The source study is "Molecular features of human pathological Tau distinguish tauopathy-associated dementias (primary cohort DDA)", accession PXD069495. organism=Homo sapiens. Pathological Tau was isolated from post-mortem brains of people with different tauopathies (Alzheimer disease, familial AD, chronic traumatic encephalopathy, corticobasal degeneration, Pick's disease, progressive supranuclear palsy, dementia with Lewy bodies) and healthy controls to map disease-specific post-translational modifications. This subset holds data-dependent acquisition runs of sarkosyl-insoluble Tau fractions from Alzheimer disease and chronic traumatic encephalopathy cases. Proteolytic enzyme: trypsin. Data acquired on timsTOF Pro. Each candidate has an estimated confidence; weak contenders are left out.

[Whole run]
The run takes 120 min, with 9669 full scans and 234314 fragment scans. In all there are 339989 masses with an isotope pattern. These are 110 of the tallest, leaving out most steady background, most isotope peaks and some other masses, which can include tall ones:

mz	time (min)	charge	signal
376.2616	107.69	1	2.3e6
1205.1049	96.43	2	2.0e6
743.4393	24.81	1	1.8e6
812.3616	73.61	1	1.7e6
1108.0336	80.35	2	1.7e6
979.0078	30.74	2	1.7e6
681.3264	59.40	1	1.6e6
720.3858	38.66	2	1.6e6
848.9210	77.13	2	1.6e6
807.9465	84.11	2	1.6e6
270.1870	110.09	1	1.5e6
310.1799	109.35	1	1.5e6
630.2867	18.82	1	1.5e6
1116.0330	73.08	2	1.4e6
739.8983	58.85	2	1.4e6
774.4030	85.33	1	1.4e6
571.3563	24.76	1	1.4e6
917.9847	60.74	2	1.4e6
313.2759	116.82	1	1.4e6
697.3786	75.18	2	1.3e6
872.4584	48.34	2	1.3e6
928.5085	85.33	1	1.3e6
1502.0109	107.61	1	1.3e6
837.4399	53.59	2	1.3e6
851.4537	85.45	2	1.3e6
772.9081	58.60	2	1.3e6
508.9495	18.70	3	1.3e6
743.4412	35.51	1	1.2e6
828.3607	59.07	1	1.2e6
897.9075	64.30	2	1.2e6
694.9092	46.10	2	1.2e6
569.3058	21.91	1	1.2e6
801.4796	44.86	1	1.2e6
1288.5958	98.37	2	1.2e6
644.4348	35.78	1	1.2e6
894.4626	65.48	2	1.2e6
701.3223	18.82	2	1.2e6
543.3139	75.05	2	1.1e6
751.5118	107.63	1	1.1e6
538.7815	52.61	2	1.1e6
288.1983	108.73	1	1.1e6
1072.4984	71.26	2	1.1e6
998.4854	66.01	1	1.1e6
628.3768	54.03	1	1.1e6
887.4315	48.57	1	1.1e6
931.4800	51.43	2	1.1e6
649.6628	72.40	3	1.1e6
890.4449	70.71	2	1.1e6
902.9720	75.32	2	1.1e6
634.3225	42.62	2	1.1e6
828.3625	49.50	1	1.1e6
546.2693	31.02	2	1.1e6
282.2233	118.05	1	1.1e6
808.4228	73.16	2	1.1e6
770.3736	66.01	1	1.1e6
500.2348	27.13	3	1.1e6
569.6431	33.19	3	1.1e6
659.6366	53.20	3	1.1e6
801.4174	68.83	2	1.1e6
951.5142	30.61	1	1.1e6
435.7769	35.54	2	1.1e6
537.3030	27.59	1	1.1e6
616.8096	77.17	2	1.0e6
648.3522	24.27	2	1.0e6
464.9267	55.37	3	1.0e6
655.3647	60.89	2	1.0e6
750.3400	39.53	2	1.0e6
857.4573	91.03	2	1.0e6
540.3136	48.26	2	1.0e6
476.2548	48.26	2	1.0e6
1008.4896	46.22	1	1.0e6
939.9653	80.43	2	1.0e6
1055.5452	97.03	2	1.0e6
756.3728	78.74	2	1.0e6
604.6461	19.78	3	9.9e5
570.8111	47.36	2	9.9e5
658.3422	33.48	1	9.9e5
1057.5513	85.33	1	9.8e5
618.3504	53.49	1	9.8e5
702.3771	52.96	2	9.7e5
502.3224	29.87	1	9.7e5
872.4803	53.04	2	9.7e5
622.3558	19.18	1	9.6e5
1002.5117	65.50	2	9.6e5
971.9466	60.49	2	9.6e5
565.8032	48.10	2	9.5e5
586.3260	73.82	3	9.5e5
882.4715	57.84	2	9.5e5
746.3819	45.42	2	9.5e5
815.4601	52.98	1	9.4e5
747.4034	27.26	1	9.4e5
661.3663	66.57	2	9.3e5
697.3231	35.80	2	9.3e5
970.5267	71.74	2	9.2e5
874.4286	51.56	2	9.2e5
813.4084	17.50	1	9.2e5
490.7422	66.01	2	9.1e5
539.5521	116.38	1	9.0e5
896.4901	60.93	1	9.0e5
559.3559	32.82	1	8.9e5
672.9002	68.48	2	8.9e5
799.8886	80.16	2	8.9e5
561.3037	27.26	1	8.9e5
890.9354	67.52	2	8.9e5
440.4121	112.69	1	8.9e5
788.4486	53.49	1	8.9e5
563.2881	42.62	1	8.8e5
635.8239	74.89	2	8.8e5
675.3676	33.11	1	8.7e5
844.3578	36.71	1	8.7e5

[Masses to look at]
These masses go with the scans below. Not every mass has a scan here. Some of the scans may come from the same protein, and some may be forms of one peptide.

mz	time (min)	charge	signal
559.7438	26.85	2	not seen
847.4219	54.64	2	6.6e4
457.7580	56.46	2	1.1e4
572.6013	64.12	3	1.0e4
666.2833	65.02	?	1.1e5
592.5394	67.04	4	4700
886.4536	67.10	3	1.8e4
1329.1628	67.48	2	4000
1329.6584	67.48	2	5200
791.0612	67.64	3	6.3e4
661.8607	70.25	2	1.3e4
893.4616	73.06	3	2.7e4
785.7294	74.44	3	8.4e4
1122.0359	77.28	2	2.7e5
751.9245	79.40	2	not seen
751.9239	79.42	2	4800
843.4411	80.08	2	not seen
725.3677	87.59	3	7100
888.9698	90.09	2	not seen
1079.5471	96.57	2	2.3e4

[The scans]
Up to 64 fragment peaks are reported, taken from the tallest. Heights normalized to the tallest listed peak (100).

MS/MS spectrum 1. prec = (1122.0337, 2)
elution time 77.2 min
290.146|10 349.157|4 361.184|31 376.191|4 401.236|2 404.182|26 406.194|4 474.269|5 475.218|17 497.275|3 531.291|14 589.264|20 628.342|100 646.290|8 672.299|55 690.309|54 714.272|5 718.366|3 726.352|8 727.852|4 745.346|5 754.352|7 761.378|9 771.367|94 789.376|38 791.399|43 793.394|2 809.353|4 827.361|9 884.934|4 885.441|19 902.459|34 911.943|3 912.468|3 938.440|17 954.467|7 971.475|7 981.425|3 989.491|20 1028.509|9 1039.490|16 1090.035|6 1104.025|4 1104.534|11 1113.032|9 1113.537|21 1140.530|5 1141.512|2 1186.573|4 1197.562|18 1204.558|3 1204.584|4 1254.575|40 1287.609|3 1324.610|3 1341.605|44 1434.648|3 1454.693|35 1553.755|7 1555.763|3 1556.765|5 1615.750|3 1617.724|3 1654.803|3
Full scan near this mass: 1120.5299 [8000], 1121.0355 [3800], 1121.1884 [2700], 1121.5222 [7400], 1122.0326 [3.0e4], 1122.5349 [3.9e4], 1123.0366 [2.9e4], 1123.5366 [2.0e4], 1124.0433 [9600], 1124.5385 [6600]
Fragment assignments:
ion	m/z
y(6)	628.342
y(7)	791.399
y(3)	361.184
prec-NH3++	1113.537
y(8)	938.440
y(9)	1039.490
y(5)	531.291
y(2)	290.146
prec-H2O++	1113.032
y(15)-H2O++	761.378
prec-CH4SO++	1090.035
y(4)	474.269
b(12)-H2O	1186.573
b(12)	1204.584
b(13)-H2O	1287.609
b(15)	1615.750
b(14)-H2O	1434.648
Possible identities:
1. (+26)-DLYANTVLSGGSTM(ox)YPGIADR, 35%

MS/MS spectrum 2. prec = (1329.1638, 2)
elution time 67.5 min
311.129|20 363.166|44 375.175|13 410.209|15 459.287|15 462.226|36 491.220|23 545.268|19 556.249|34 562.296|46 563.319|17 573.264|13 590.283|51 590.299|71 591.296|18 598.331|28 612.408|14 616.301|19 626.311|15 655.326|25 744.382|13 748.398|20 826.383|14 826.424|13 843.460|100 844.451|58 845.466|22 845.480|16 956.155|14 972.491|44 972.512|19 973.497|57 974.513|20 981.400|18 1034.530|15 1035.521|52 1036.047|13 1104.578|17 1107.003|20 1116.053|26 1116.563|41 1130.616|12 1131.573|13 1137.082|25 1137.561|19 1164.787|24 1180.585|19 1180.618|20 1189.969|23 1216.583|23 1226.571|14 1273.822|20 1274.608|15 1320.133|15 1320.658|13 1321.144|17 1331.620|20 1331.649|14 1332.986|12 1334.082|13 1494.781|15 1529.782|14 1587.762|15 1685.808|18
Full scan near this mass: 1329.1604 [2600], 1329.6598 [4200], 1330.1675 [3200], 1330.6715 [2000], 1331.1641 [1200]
Fragment assignments:
ion	m/z
y(8)	843.460
b(5)	590.299
a(5)	562.296
y(9)	972.491
AQY internal	363.166
y(20)++ isotope	1116.563
y(20)++	1116.053
PGVC(pam)IN internal	655.326
b(15)	1685.808
y(4)	459.287
PSAEQI internal	626.311
y(19)++	1034.530
b(4)-NH3	410.209
b(5)-NH3	573.264
prec-NH3++	1320.658
b(8)-NH3	826.424
Possible identities:
1. VQAQYPGVC(pam)INNEVVEPSAEQIAK, 60%

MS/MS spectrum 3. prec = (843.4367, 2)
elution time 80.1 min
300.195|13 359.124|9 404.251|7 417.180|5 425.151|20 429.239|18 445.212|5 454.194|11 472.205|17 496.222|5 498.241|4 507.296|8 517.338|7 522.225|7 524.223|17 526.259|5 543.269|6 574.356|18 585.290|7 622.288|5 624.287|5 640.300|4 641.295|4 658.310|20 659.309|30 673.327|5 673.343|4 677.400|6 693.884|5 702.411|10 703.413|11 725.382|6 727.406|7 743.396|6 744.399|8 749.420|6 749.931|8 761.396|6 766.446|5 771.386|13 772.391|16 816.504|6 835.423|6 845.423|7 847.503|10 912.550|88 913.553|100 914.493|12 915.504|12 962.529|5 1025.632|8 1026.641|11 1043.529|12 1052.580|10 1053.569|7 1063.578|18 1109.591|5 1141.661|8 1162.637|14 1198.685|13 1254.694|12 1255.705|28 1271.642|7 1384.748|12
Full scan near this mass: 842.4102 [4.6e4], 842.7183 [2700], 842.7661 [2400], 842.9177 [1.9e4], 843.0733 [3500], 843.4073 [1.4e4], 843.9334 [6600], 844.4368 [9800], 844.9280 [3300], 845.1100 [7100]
Fragment assignments:
ion	m/z
b(3)	425.151
y(10)	1063.578
b(4)	524.223
y(11)	1162.637
y(8)	847.503
y(4)	507.296
y(6)	677.400
y(9)	962.529
a(4)	496.222
Possible identities:
1. C(pam)SYVVTN(deam)GLGINVFK, 90%

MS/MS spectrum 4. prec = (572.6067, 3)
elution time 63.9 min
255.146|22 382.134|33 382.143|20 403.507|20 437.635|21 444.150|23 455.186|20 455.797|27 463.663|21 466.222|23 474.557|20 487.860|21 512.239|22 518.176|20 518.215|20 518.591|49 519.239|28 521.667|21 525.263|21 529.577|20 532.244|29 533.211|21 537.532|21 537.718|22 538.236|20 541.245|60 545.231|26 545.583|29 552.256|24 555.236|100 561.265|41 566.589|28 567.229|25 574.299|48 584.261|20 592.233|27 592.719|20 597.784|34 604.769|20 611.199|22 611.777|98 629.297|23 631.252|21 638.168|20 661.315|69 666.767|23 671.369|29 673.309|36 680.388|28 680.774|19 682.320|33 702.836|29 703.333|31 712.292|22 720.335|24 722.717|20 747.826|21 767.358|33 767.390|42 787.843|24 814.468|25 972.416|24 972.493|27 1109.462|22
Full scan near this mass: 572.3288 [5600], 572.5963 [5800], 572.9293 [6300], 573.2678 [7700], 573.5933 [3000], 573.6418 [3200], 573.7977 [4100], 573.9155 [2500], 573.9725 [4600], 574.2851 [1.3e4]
Fragment assignments:
ion	m/z
b(9)++	555.236
b(10)++	611.777
b(11)++	661.315
b(3)	382.134
b(13)-NH3++	767.358
b(12)-NH3++	703.333
b(12)-H2O++	702.836
b(8)	972.416
b(9)	1109.462
Possible identities:
1. DHEKDAFEHIVTQF, 35%

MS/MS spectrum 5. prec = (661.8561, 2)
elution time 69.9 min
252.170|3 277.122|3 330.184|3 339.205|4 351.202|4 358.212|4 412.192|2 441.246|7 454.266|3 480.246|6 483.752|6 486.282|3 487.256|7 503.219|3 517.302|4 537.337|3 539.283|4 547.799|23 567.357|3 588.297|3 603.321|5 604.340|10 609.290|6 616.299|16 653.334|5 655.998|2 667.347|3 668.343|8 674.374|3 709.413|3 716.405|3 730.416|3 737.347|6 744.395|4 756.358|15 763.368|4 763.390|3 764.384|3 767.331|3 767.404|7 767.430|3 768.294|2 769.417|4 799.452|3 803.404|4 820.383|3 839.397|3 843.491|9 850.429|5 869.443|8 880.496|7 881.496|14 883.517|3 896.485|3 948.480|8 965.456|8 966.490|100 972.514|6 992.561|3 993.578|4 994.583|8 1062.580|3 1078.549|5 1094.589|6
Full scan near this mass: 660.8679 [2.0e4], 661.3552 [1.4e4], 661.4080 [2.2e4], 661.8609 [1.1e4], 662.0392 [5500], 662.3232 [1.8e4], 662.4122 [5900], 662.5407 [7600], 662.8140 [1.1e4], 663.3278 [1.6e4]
Fragment assignments:
ion	m/z
y(8)	966.490
y(9)++	547.799
PLFEE internal	616.299
y(6)	756.358
y(10)++	604.340
y(7)	869.443
y(8)-H2O	948.480
PLFE internal	487.256
b(8)	972.514
y(8)++	483.752
y(4)	480.246
y(5)	609.290
y(9)	1094.589
prec-NH3++	653.334
y(3)	351.202
PLFEEF internal	763.368
b(3)-H2O	339.205
PLF internal	358.212
y(9)-NH3++	539.283
b(4)	454.266
b(5)	567.357
Possible identities:
1. DLKPLFEEFGK, 99%
Probable co-eluting peptide: DMIDLEANFEK, 2+, precursor 662.81. Ions: y(6) 737.347, y(7) 850.429, y(8) 965.456, y(9) 1078.549

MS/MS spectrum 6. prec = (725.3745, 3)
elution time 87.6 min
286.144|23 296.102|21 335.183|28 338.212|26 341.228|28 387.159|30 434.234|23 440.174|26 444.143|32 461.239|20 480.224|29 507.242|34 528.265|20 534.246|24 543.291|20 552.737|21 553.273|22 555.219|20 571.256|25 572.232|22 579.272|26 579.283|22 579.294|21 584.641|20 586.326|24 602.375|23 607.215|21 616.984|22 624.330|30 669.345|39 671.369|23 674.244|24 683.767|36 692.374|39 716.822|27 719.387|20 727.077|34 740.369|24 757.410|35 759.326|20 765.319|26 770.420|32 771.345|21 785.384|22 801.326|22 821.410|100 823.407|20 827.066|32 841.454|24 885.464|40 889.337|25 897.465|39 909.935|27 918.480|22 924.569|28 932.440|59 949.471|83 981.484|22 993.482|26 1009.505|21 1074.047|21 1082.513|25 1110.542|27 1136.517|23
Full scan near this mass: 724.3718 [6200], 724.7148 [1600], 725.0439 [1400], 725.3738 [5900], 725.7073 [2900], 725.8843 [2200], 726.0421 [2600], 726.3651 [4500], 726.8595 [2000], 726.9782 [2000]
Fragment assignments:
ion	m/z
y(7)	821.410
y(8)	949.471
y(8)-NH3	932.440
y(6)	692.374
b(9)	897.465
y(7)-CH4SO	757.410
y(5)	579.283
y(18)++	981.484
Possible identities:
1. VIQGDGVDINTLQEIVEGM(ox)K, 90%

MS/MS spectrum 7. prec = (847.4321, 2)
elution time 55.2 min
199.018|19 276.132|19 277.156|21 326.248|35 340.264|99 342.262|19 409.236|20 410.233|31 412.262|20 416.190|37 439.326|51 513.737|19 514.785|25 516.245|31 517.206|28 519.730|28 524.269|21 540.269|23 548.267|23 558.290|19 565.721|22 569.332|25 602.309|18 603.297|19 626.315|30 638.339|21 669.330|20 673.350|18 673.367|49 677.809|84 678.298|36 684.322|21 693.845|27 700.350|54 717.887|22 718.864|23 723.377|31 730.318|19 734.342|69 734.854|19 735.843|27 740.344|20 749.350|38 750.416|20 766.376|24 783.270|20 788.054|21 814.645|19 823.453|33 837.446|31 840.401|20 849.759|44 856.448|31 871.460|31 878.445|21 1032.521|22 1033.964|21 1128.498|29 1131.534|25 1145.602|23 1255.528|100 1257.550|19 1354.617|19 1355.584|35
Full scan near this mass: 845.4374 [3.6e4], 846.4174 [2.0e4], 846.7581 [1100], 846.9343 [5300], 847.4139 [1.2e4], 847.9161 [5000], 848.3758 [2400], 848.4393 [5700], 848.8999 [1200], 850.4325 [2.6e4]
Fragment assignments:
ion	m/z
y(12)	1255.528
b(3)	340.264
y(13)++	677.809
y(14)++	734.342
b(4)	439.326
b(8)	856.448
y(13)	1354.617
y(6)-CH4SO	602.309
y(7)-CH4SO	673.350
Possible identities:
1. LLLVGGC(pam)ETAEVGM(ox)SK, 90%

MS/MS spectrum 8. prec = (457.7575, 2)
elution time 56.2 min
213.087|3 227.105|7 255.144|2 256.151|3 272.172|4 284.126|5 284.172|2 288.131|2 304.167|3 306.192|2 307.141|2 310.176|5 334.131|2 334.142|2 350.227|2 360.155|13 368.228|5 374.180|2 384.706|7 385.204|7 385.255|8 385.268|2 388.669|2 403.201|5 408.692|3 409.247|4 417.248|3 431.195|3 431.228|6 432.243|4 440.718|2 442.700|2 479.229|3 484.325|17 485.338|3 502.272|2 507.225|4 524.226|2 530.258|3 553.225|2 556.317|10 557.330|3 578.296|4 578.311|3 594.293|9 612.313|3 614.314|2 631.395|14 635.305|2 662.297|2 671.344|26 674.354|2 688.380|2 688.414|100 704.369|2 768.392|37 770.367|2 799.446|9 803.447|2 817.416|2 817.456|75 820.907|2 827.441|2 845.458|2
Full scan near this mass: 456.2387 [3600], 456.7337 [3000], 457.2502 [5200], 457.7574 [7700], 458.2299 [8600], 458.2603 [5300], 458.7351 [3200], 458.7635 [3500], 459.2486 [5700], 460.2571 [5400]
Fragment assignments:
ion	m/z
y(6)	688.414
y(7)	817.456
y(4)	484.325
y(5)	631.395
y(7)-H2O	799.446
y(3)	385.255
b(2)	227.105
y(3)-NH3	368.228
b(3)	284.126
a(4)	403.201
y(2)	272.172
GFV internal	304.167
b(4)	431.195
b(5)	530.258
GFVI internal	417.248
EGF internal	334.142
y(2)-NH3	255.144
Possible identities:
1. PEGFVIPR, 99%

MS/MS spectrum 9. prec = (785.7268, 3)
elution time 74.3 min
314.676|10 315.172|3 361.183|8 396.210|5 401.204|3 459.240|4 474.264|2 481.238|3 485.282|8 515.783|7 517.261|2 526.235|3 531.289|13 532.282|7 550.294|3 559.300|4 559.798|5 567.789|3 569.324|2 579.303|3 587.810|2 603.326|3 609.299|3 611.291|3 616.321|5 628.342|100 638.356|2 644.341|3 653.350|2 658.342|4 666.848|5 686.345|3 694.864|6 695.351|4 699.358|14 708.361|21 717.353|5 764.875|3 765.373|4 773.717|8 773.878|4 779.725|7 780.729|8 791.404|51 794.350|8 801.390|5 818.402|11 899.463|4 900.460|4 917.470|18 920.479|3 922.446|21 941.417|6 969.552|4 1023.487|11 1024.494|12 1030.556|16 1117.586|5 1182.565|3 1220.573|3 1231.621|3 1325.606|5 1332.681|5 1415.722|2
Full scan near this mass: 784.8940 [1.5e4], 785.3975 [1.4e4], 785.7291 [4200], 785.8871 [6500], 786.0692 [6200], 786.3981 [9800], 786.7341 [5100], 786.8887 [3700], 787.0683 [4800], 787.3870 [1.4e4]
Fragment assignments: nothing assigned
Possible identities: unassigned

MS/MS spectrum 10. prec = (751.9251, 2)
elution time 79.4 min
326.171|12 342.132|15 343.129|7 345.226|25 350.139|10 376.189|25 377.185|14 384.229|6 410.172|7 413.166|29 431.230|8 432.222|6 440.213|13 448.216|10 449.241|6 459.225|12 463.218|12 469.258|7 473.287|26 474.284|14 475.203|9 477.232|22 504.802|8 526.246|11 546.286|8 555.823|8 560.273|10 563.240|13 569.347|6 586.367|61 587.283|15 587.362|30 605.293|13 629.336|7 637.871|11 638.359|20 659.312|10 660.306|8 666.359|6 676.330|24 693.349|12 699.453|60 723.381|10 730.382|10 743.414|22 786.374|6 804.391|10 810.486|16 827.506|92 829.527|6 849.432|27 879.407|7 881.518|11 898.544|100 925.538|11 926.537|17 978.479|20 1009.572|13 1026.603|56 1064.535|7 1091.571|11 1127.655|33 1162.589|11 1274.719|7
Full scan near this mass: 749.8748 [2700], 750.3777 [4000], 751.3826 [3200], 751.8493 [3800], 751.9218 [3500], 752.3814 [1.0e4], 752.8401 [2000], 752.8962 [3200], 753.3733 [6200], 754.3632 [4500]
Fragment assignments:
ion	m/z
y(8)	898.544
y(7)	827.506
y(5)	586.367
y(6)	699.453
y(9)	1026.603
y(10)	1127.655
y(4)	473.287
b(3)	376.189
y(3)	345.226
b(6)	676.330
prec-NH3++	743.414
b(4)	477.232
y(7)-NH3	810.486
b(5)-H2O	587.283
FTQ internal	377.185
y(9)-NH3	1009.572
b(5)	605.293
b(4)-H2O	459.225
y(11)++	637.871
y(8)-NH3	881.518
b(6)-NH3	659.312
FTQA internal	448.216
b(7)	804.391
y(10)-NH3++	555.823
y(11)	1274.719
y(5)-NH3	569.347
b(7)-H2O	786.374
a(4)	449.241
Possible identities:
1. LDFTQAQILQGLR, 99%

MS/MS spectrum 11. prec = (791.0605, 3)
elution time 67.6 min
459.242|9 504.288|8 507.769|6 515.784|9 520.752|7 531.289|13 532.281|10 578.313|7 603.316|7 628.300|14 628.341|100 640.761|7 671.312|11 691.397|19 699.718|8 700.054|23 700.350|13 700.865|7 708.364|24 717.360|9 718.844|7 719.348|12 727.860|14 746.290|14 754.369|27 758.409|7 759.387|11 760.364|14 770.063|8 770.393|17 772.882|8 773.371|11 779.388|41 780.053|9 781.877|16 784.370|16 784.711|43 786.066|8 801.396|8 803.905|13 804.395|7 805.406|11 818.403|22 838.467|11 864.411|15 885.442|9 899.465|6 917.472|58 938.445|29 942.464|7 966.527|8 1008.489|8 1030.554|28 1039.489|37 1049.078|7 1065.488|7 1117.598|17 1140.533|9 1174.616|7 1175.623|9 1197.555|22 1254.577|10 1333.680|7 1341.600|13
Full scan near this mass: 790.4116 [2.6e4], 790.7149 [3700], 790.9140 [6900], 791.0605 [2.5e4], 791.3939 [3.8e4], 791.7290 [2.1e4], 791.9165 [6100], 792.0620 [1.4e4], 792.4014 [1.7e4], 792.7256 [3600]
Fragment assignments: nothing assigned
Possible identities: unassigned

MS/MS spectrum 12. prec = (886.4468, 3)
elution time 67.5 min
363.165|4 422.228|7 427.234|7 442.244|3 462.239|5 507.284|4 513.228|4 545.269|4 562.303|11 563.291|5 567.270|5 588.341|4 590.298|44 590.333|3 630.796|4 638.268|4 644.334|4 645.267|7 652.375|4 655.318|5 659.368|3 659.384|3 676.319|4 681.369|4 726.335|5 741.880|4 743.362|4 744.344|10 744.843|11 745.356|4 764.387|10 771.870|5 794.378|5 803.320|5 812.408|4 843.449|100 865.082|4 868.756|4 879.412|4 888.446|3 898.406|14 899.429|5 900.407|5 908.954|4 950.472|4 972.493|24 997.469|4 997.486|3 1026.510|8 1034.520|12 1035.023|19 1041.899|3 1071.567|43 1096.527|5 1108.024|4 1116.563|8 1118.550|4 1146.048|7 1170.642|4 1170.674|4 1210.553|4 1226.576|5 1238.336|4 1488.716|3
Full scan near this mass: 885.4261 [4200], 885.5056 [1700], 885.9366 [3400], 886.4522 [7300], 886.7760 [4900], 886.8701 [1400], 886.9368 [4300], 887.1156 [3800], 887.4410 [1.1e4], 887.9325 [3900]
Fragment assignments:
ion	m/z
b(8)	843.449
b(5)	590.298
y(10)	1071.567
y(9)	972.493
y(19)++ isotope	1035.023
y(19)++	1034.520
a(5)	562.303
y(14)++	764.387
b(4)	427.234
y(8)++	422.228
b(11)-H2O	1226.576
y(16)-NH3++	899.429
y(11)	1170.642
y(5)	588.341
AQY internal	363.165
y(15)-NH3++	812.408
PSAEQ internal	513.228
y(6)	659.368
Possible identities:
1. VQAQYPGVC(pam)INNEVVEPSAEQIAK, 90%

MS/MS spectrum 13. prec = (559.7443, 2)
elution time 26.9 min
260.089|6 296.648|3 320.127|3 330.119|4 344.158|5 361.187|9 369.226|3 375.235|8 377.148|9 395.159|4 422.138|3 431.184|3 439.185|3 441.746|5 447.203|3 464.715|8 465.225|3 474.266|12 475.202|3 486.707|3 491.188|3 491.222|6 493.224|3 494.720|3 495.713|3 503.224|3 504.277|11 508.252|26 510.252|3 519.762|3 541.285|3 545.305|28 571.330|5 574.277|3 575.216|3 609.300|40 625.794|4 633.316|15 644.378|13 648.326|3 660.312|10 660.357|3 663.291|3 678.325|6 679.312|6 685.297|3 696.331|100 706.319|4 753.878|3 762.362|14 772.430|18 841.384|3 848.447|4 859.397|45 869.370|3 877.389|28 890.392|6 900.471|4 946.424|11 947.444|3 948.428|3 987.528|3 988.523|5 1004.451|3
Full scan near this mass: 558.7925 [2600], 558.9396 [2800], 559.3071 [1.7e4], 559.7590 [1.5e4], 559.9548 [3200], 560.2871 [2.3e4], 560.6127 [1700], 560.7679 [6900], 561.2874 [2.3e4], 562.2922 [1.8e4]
Fragment assignments:
ion	m/z
y(5)	696.331
y(4)	609.300
y(7)	946.424
y(7)-H2O++	464.715
y(5)-NH3	679.312
y(5)-H2O	678.325
GYSS internal	395.159
y(8)-H2O++	493.224
y(4)-NH3++	296.648
Possible identities:
1. DGYSSRDYR, 60%

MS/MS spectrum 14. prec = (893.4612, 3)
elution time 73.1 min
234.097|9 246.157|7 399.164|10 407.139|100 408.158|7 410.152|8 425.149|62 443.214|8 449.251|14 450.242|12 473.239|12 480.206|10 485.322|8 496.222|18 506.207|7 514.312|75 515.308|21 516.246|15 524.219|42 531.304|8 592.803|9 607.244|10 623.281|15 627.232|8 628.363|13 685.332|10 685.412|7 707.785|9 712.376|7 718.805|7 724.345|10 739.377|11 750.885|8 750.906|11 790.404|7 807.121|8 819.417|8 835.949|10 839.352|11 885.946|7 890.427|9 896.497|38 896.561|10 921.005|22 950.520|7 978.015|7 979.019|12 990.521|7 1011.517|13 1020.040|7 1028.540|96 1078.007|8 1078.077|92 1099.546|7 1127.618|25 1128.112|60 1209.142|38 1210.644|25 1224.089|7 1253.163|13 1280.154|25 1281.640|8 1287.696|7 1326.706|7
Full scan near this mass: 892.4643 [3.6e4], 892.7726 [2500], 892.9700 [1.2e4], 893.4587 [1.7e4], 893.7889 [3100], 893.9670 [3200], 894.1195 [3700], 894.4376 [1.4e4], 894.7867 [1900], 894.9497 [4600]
Fragment assignments:
ion	m/z
b(3)-H2O	407.139
y(19)++	1028.540
y(20)++	1078.077
y(4)	514.312
b(3)	425.149
y(21)++ isotope	1128.112
b(4)	524.219
y(22)++	1209.142
y(8)	896.497
y(21)++	1127.618
y(17)++	921.005
a(4)	496.222
b(5)	623.281
y(9)	1011.517
y(15)++	835.949
b(6)	724.345
y(13)++	750.885
b(4)-H2O	506.207
y(18)++	978.015
y(19)-NH3++	1020.040
Possible identities:
1. C(pam)SYVVTNGLGIN(deam)VFKDPVADPNKR, 65%

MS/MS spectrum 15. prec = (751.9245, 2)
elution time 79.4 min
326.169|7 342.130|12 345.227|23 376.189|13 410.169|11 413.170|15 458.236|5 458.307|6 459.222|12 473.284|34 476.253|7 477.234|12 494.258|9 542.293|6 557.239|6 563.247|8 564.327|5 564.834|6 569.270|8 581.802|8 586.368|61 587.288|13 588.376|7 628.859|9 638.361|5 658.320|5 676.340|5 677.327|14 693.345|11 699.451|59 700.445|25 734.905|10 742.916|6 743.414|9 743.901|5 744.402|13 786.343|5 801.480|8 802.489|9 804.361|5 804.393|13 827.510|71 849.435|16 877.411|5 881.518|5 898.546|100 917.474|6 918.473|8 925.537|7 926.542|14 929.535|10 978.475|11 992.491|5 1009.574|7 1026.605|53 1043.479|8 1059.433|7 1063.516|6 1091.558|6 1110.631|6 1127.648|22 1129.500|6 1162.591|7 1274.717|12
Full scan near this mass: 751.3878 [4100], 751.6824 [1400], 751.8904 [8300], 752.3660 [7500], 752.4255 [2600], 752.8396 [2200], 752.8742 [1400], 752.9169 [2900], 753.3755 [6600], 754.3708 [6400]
Same precursor as scan 10 and at about the same time. The peaks in common include that scan's y(4), y(5), y(6), y(7), y(8), y(9), y(10) and y(11).
Fragment assignments:
ion	m/z
y(8)	898.546
y(7)	827.510
y(5)	586.368
y(6)	699.451
y(9)	1026.605
y(4)	473.284
y(3)	345.227
y(10)	1127.648
b(7)	804.393
b(5)-H2O	587.288
b(3)	376.189
b(4)-H2O	459.222
b(4)	477.234
y(11)	1274.717
prec-NH3++	743.414
y(11)-H2O++	628.859
y(9)-NH3	1009.574
y(10)-NH3	1110.631
y(10)++ isotope	564.834
b(8)	917.474
prec-H2O++	742.916
y(10)++	564.327
b(6)-H2O	658.320
y(8)-NH3	881.518
b(6)	676.340
Possible identities:
1. LDFTQAQILQGLR, 99%

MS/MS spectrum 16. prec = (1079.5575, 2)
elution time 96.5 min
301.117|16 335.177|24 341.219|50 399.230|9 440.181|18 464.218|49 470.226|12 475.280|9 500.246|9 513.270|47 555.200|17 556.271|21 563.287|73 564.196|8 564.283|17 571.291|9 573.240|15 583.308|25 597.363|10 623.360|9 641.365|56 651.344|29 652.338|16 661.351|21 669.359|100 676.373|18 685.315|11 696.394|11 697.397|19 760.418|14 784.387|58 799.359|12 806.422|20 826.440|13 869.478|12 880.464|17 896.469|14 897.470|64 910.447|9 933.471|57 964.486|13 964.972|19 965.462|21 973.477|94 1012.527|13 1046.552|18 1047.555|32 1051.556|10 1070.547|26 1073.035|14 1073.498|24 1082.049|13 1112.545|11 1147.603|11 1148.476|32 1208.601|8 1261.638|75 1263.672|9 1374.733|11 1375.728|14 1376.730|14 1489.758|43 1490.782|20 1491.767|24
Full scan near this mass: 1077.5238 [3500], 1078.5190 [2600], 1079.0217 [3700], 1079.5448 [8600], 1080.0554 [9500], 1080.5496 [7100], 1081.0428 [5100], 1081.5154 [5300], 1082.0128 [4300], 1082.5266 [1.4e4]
Against scan 6, this peptide measures about 16.00 Da lighter. Shared peaks include that scan's b(9). Shifted by that mass, divided by the ion's charge: scan 6's y(5) to 563.287, y(6) to 676.373, y(8) to 933.471, y(18)++ to 973.477.
Fragment assignments:
ion	m/z
b(7)	669.359
y(18)++	973.477
y(11)	1261.638
y(5)	563.287
b(9)	897.470
b(8)	784.387
y(8)	933.471
a(7)	641.365
b(3)	341.219
y(4)	464.218
b(5)	513.270
y(13)	1489.758
b(7)-H2O	651.344
prec-H2O++	1070.547
y(3)	335.177
y(18)-NH3++	964.972
y(6)	676.373
y(9)	1046.552
b(7)-NH3	652.338
QGD internal	301.117
y(12) 2nd isotope	1376.730
y(12) isotope	1375.728
y(18)-H2O++	964.486
a(9)	869.478
y(10)	1147.603
y(12)	1374.733
Possible identities:
1. VIQGDGVDINTLQEIVEGMK, 99%

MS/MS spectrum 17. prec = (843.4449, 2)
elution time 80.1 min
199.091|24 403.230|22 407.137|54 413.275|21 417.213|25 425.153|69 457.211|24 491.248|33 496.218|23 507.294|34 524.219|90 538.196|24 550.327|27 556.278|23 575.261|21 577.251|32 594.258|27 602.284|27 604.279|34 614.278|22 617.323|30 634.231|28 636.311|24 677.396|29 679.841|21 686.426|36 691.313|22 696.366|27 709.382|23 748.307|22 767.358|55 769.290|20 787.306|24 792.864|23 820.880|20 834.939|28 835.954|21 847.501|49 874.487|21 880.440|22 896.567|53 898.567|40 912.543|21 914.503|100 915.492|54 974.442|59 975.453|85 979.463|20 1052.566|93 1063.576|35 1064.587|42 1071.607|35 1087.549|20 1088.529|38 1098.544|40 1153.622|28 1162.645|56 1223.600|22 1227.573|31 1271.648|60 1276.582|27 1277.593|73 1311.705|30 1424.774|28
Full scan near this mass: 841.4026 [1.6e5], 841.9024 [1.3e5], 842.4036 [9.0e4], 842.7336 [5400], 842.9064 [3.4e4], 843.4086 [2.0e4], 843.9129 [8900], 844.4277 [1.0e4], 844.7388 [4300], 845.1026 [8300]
Same precursor as scan 3 and at about the same time. Recurring here: scan 3's b(4), y(4), y(6), y(8), y(10) and y(11).
Fragment assignments:
ion	m/z
b(4)	524.219
y(11)	1162.645
b(3)-H2O	407.137
y(8)	847.501
y(10) isotope	1064.587
y(10)	1063.576
y(4)	507.294
y(6)	677.396
y(13)	1424.774
b(12)-NH3	1276.582
a(4)	496.218
Possible identities:
1. C(pam)SYVVTN(deam)GLGINVFK, 75%

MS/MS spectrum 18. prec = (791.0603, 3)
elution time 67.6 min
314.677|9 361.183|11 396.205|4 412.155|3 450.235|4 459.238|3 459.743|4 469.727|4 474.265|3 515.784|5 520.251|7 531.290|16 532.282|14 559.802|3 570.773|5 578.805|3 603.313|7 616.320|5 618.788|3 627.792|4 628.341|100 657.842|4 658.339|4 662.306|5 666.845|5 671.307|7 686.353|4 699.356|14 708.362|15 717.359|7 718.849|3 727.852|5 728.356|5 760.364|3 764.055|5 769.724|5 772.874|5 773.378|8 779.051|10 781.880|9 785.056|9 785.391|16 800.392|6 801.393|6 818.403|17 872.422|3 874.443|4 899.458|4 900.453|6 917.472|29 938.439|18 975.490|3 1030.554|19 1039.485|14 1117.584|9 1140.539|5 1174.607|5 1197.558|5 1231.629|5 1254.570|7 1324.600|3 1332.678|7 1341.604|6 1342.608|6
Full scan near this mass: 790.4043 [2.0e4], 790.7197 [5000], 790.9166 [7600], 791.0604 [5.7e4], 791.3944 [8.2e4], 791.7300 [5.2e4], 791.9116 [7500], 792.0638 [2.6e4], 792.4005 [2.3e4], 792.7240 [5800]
Fragment assignments: nothing assigned
Possible identities: not identified

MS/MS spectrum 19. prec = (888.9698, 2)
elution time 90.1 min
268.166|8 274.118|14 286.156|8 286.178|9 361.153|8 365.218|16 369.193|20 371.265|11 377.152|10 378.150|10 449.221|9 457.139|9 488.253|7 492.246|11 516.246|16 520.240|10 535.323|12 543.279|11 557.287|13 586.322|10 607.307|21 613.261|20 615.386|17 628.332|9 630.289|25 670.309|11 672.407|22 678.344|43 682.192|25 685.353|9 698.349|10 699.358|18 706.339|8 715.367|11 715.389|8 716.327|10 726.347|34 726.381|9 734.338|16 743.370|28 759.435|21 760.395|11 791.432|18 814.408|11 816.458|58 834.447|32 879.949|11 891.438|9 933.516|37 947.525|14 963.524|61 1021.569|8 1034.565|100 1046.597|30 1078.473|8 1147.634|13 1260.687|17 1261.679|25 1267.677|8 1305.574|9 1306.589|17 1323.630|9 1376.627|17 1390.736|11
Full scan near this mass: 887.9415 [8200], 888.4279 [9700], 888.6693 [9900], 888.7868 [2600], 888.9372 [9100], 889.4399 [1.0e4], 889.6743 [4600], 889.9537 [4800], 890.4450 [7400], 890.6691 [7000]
Fragment assignments:
ion	m/z
y(11)	1034.565
y(10)	963.524
y(9)	816.458
b(6)-NH3	726.347
b(6)	743.370
b(5)	630.289
y(13)	1261.679
y(7)	672.407
y(8)	759.435
b(5)-NH3	613.261
b(3)-H2O	369.193
y(6)	615.386
b(4)	516.246
b(2)	274.118
y(12)	1147.634
prec-H2O++	879.949
y(14)	1390.736
b(7)	814.408
a(4)	488.253
Possible identities:
1. WSIENIAFGSGGGLLQK, 99%

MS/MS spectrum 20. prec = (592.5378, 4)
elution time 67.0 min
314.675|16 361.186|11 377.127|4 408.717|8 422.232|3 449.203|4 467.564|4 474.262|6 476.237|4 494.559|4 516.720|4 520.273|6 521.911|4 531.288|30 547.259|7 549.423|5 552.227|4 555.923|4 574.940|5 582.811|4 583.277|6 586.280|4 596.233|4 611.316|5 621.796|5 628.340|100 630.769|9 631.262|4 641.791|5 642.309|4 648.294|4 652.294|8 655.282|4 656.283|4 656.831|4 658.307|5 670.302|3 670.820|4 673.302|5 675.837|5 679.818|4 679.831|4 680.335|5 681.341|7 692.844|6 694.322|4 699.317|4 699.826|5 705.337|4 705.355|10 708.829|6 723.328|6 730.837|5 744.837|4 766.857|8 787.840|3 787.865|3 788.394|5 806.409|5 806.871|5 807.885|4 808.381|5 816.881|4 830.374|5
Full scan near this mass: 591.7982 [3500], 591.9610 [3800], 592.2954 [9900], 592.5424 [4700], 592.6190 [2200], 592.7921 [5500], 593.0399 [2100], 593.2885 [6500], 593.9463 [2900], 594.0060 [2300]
Fragment assignments: nothing assigned
Possible identities: not identified

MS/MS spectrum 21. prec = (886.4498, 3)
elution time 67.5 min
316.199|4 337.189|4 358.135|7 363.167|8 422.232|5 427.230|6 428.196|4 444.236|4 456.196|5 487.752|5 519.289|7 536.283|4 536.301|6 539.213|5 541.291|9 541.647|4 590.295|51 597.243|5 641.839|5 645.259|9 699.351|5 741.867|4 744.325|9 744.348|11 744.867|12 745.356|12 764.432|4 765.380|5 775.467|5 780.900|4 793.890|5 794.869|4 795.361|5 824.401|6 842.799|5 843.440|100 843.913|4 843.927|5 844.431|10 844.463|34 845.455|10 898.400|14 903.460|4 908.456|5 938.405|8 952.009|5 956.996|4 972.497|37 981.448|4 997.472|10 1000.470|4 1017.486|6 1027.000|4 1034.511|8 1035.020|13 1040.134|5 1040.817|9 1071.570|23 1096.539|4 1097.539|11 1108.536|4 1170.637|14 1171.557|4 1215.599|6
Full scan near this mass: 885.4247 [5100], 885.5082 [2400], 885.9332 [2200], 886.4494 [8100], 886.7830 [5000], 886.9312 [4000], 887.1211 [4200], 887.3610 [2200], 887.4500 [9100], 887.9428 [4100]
Same precursor as scan 12 and at about the same time. The peaks in common include scan 12's b(4), b(5), b(8), y(8)++, y(9), y(10), y(11) and y(19)++.
Fragment assignments:
ion	m/z
b(8)	843.440
b(5)	590.295
y(9)	972.497
y(10)	1071.570
y(11)	1170.637
y(19)++ isotope	1035.020
y(19)++	1034.511
AQY internal	363.167
NNE internal	358.135
y(22)++	1215.599
b(9)	1017.486
b(4)	427.230
y(12)-NH3++	641.839
y(8)++	422.232
y(21)-NH3++	1171.557
b(9)-NH3	1000.470
y(10)++	536.283
PGVC(pam) internal	428.196
Possible identities:
1. VQAQYPGVC(pam)INNEVVEPSAEQIAK, 90%

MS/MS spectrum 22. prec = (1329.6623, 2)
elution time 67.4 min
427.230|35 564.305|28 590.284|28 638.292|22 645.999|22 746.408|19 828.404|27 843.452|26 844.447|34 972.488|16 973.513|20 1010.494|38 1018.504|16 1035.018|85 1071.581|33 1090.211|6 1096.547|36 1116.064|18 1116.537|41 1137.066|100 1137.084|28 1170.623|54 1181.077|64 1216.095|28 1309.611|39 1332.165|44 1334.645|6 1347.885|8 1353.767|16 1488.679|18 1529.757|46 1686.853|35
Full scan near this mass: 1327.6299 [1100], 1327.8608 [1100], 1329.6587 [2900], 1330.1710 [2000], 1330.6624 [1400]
Relative to scan 21, this peptide measures about 0.98 Da heavier. Shared peaks include that scan's b(4), b(5), b(8), y(9), y(10) and y(11). Shifted by that mass, divided by the ion's charge: scan 21's y(19)++ to 1035.018, y(22)++ to 1216.095.
Fragment assignments:
ion	m/z
y(19)++	1035.018
y(11)	1170.623
y(20)++	1116.537
b(4)	427.230
y(10)	1071.581
b(5)	590.284
y(22)++	1216.095
b(8)	843.452
y(7)	746.408
b(13)	1488.679
y(9)	972.488
Possible identities:
1. VQAQYPGVC(pam)IN(deam)NEVVEPSAEQIAK, 50%
2. VQAQYPGVC(pam)INN(deam)EVVEPSAEQIAK, 35%

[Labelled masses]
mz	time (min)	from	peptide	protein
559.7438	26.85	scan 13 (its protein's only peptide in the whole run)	DGYSSRDYR (uncertain)	RBMXL2, if the peptide is right (rests on one peptide)
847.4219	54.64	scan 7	LLLVGGC(pam)ETAEVGM(ox)SK	NBAS
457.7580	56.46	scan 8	PEGFVIPR	NAMPT
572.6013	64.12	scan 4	DHEKDAFEHIVTQF (only a guess)	NAMPT, if the peptide is right
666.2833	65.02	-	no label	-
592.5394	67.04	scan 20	no label	-
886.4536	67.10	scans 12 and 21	VQAQYPGVC(pam)INNEVVEPSAEQIAK	HNMT
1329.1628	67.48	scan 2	VQAQYPGVC(pam)INNEVVEPSAEQIAK (uncertain)	HNMT, if the peptide is right
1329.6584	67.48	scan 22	VQAQYPGVC(pam)IN(deam)NEVVEPSAEQIAK (site uncertain)	HNMT
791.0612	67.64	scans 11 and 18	no label	-
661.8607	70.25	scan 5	DLKPLFEEFGK	CELF4
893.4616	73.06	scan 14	C(pam)SYVVTNGLGIN(deam)VFKDPVADPNKR (uncertain)	NAMPT, if the peptide is right
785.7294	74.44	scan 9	no label	-
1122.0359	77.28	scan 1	(+26)-DLYANTVLSGGSTM(ox)YPGIADR (only a guess)	ACTBL2, if the peptide is right
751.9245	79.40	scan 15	LDFTQAQILQGLR	NBAS
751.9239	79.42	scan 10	LDFTQAQILQGLR	NBAS
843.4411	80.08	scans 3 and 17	C(pam)SYVVTN(deam)GLGINVFK	NAMPT
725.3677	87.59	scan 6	VIQGDGVDINTLQEIVEGM(ox)K	NAMPT
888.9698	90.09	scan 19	WSIENIAFGSGGGLLQK	NAMPT
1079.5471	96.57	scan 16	VIQGDGVDINTLQEIVEGMK	NAMPT

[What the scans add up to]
- Scans 3, 6, 8, 16 and 19: 4 peptides of Nicotinamide phosphoribosyltransferase (NAMPT, P43490). These scans cover residues 120-127, 350-369, 373-389 and 401-415 of its 491 residues. Scans 4, 14 and 17 may belong here too.
- Scans 7, 10 and 15: 2 peptides of NBAS subunit of NRZ tethering complex (NBAS, A2RRP1). These scans cover residues 250-265 and 1640-1652 of its 2371 residues.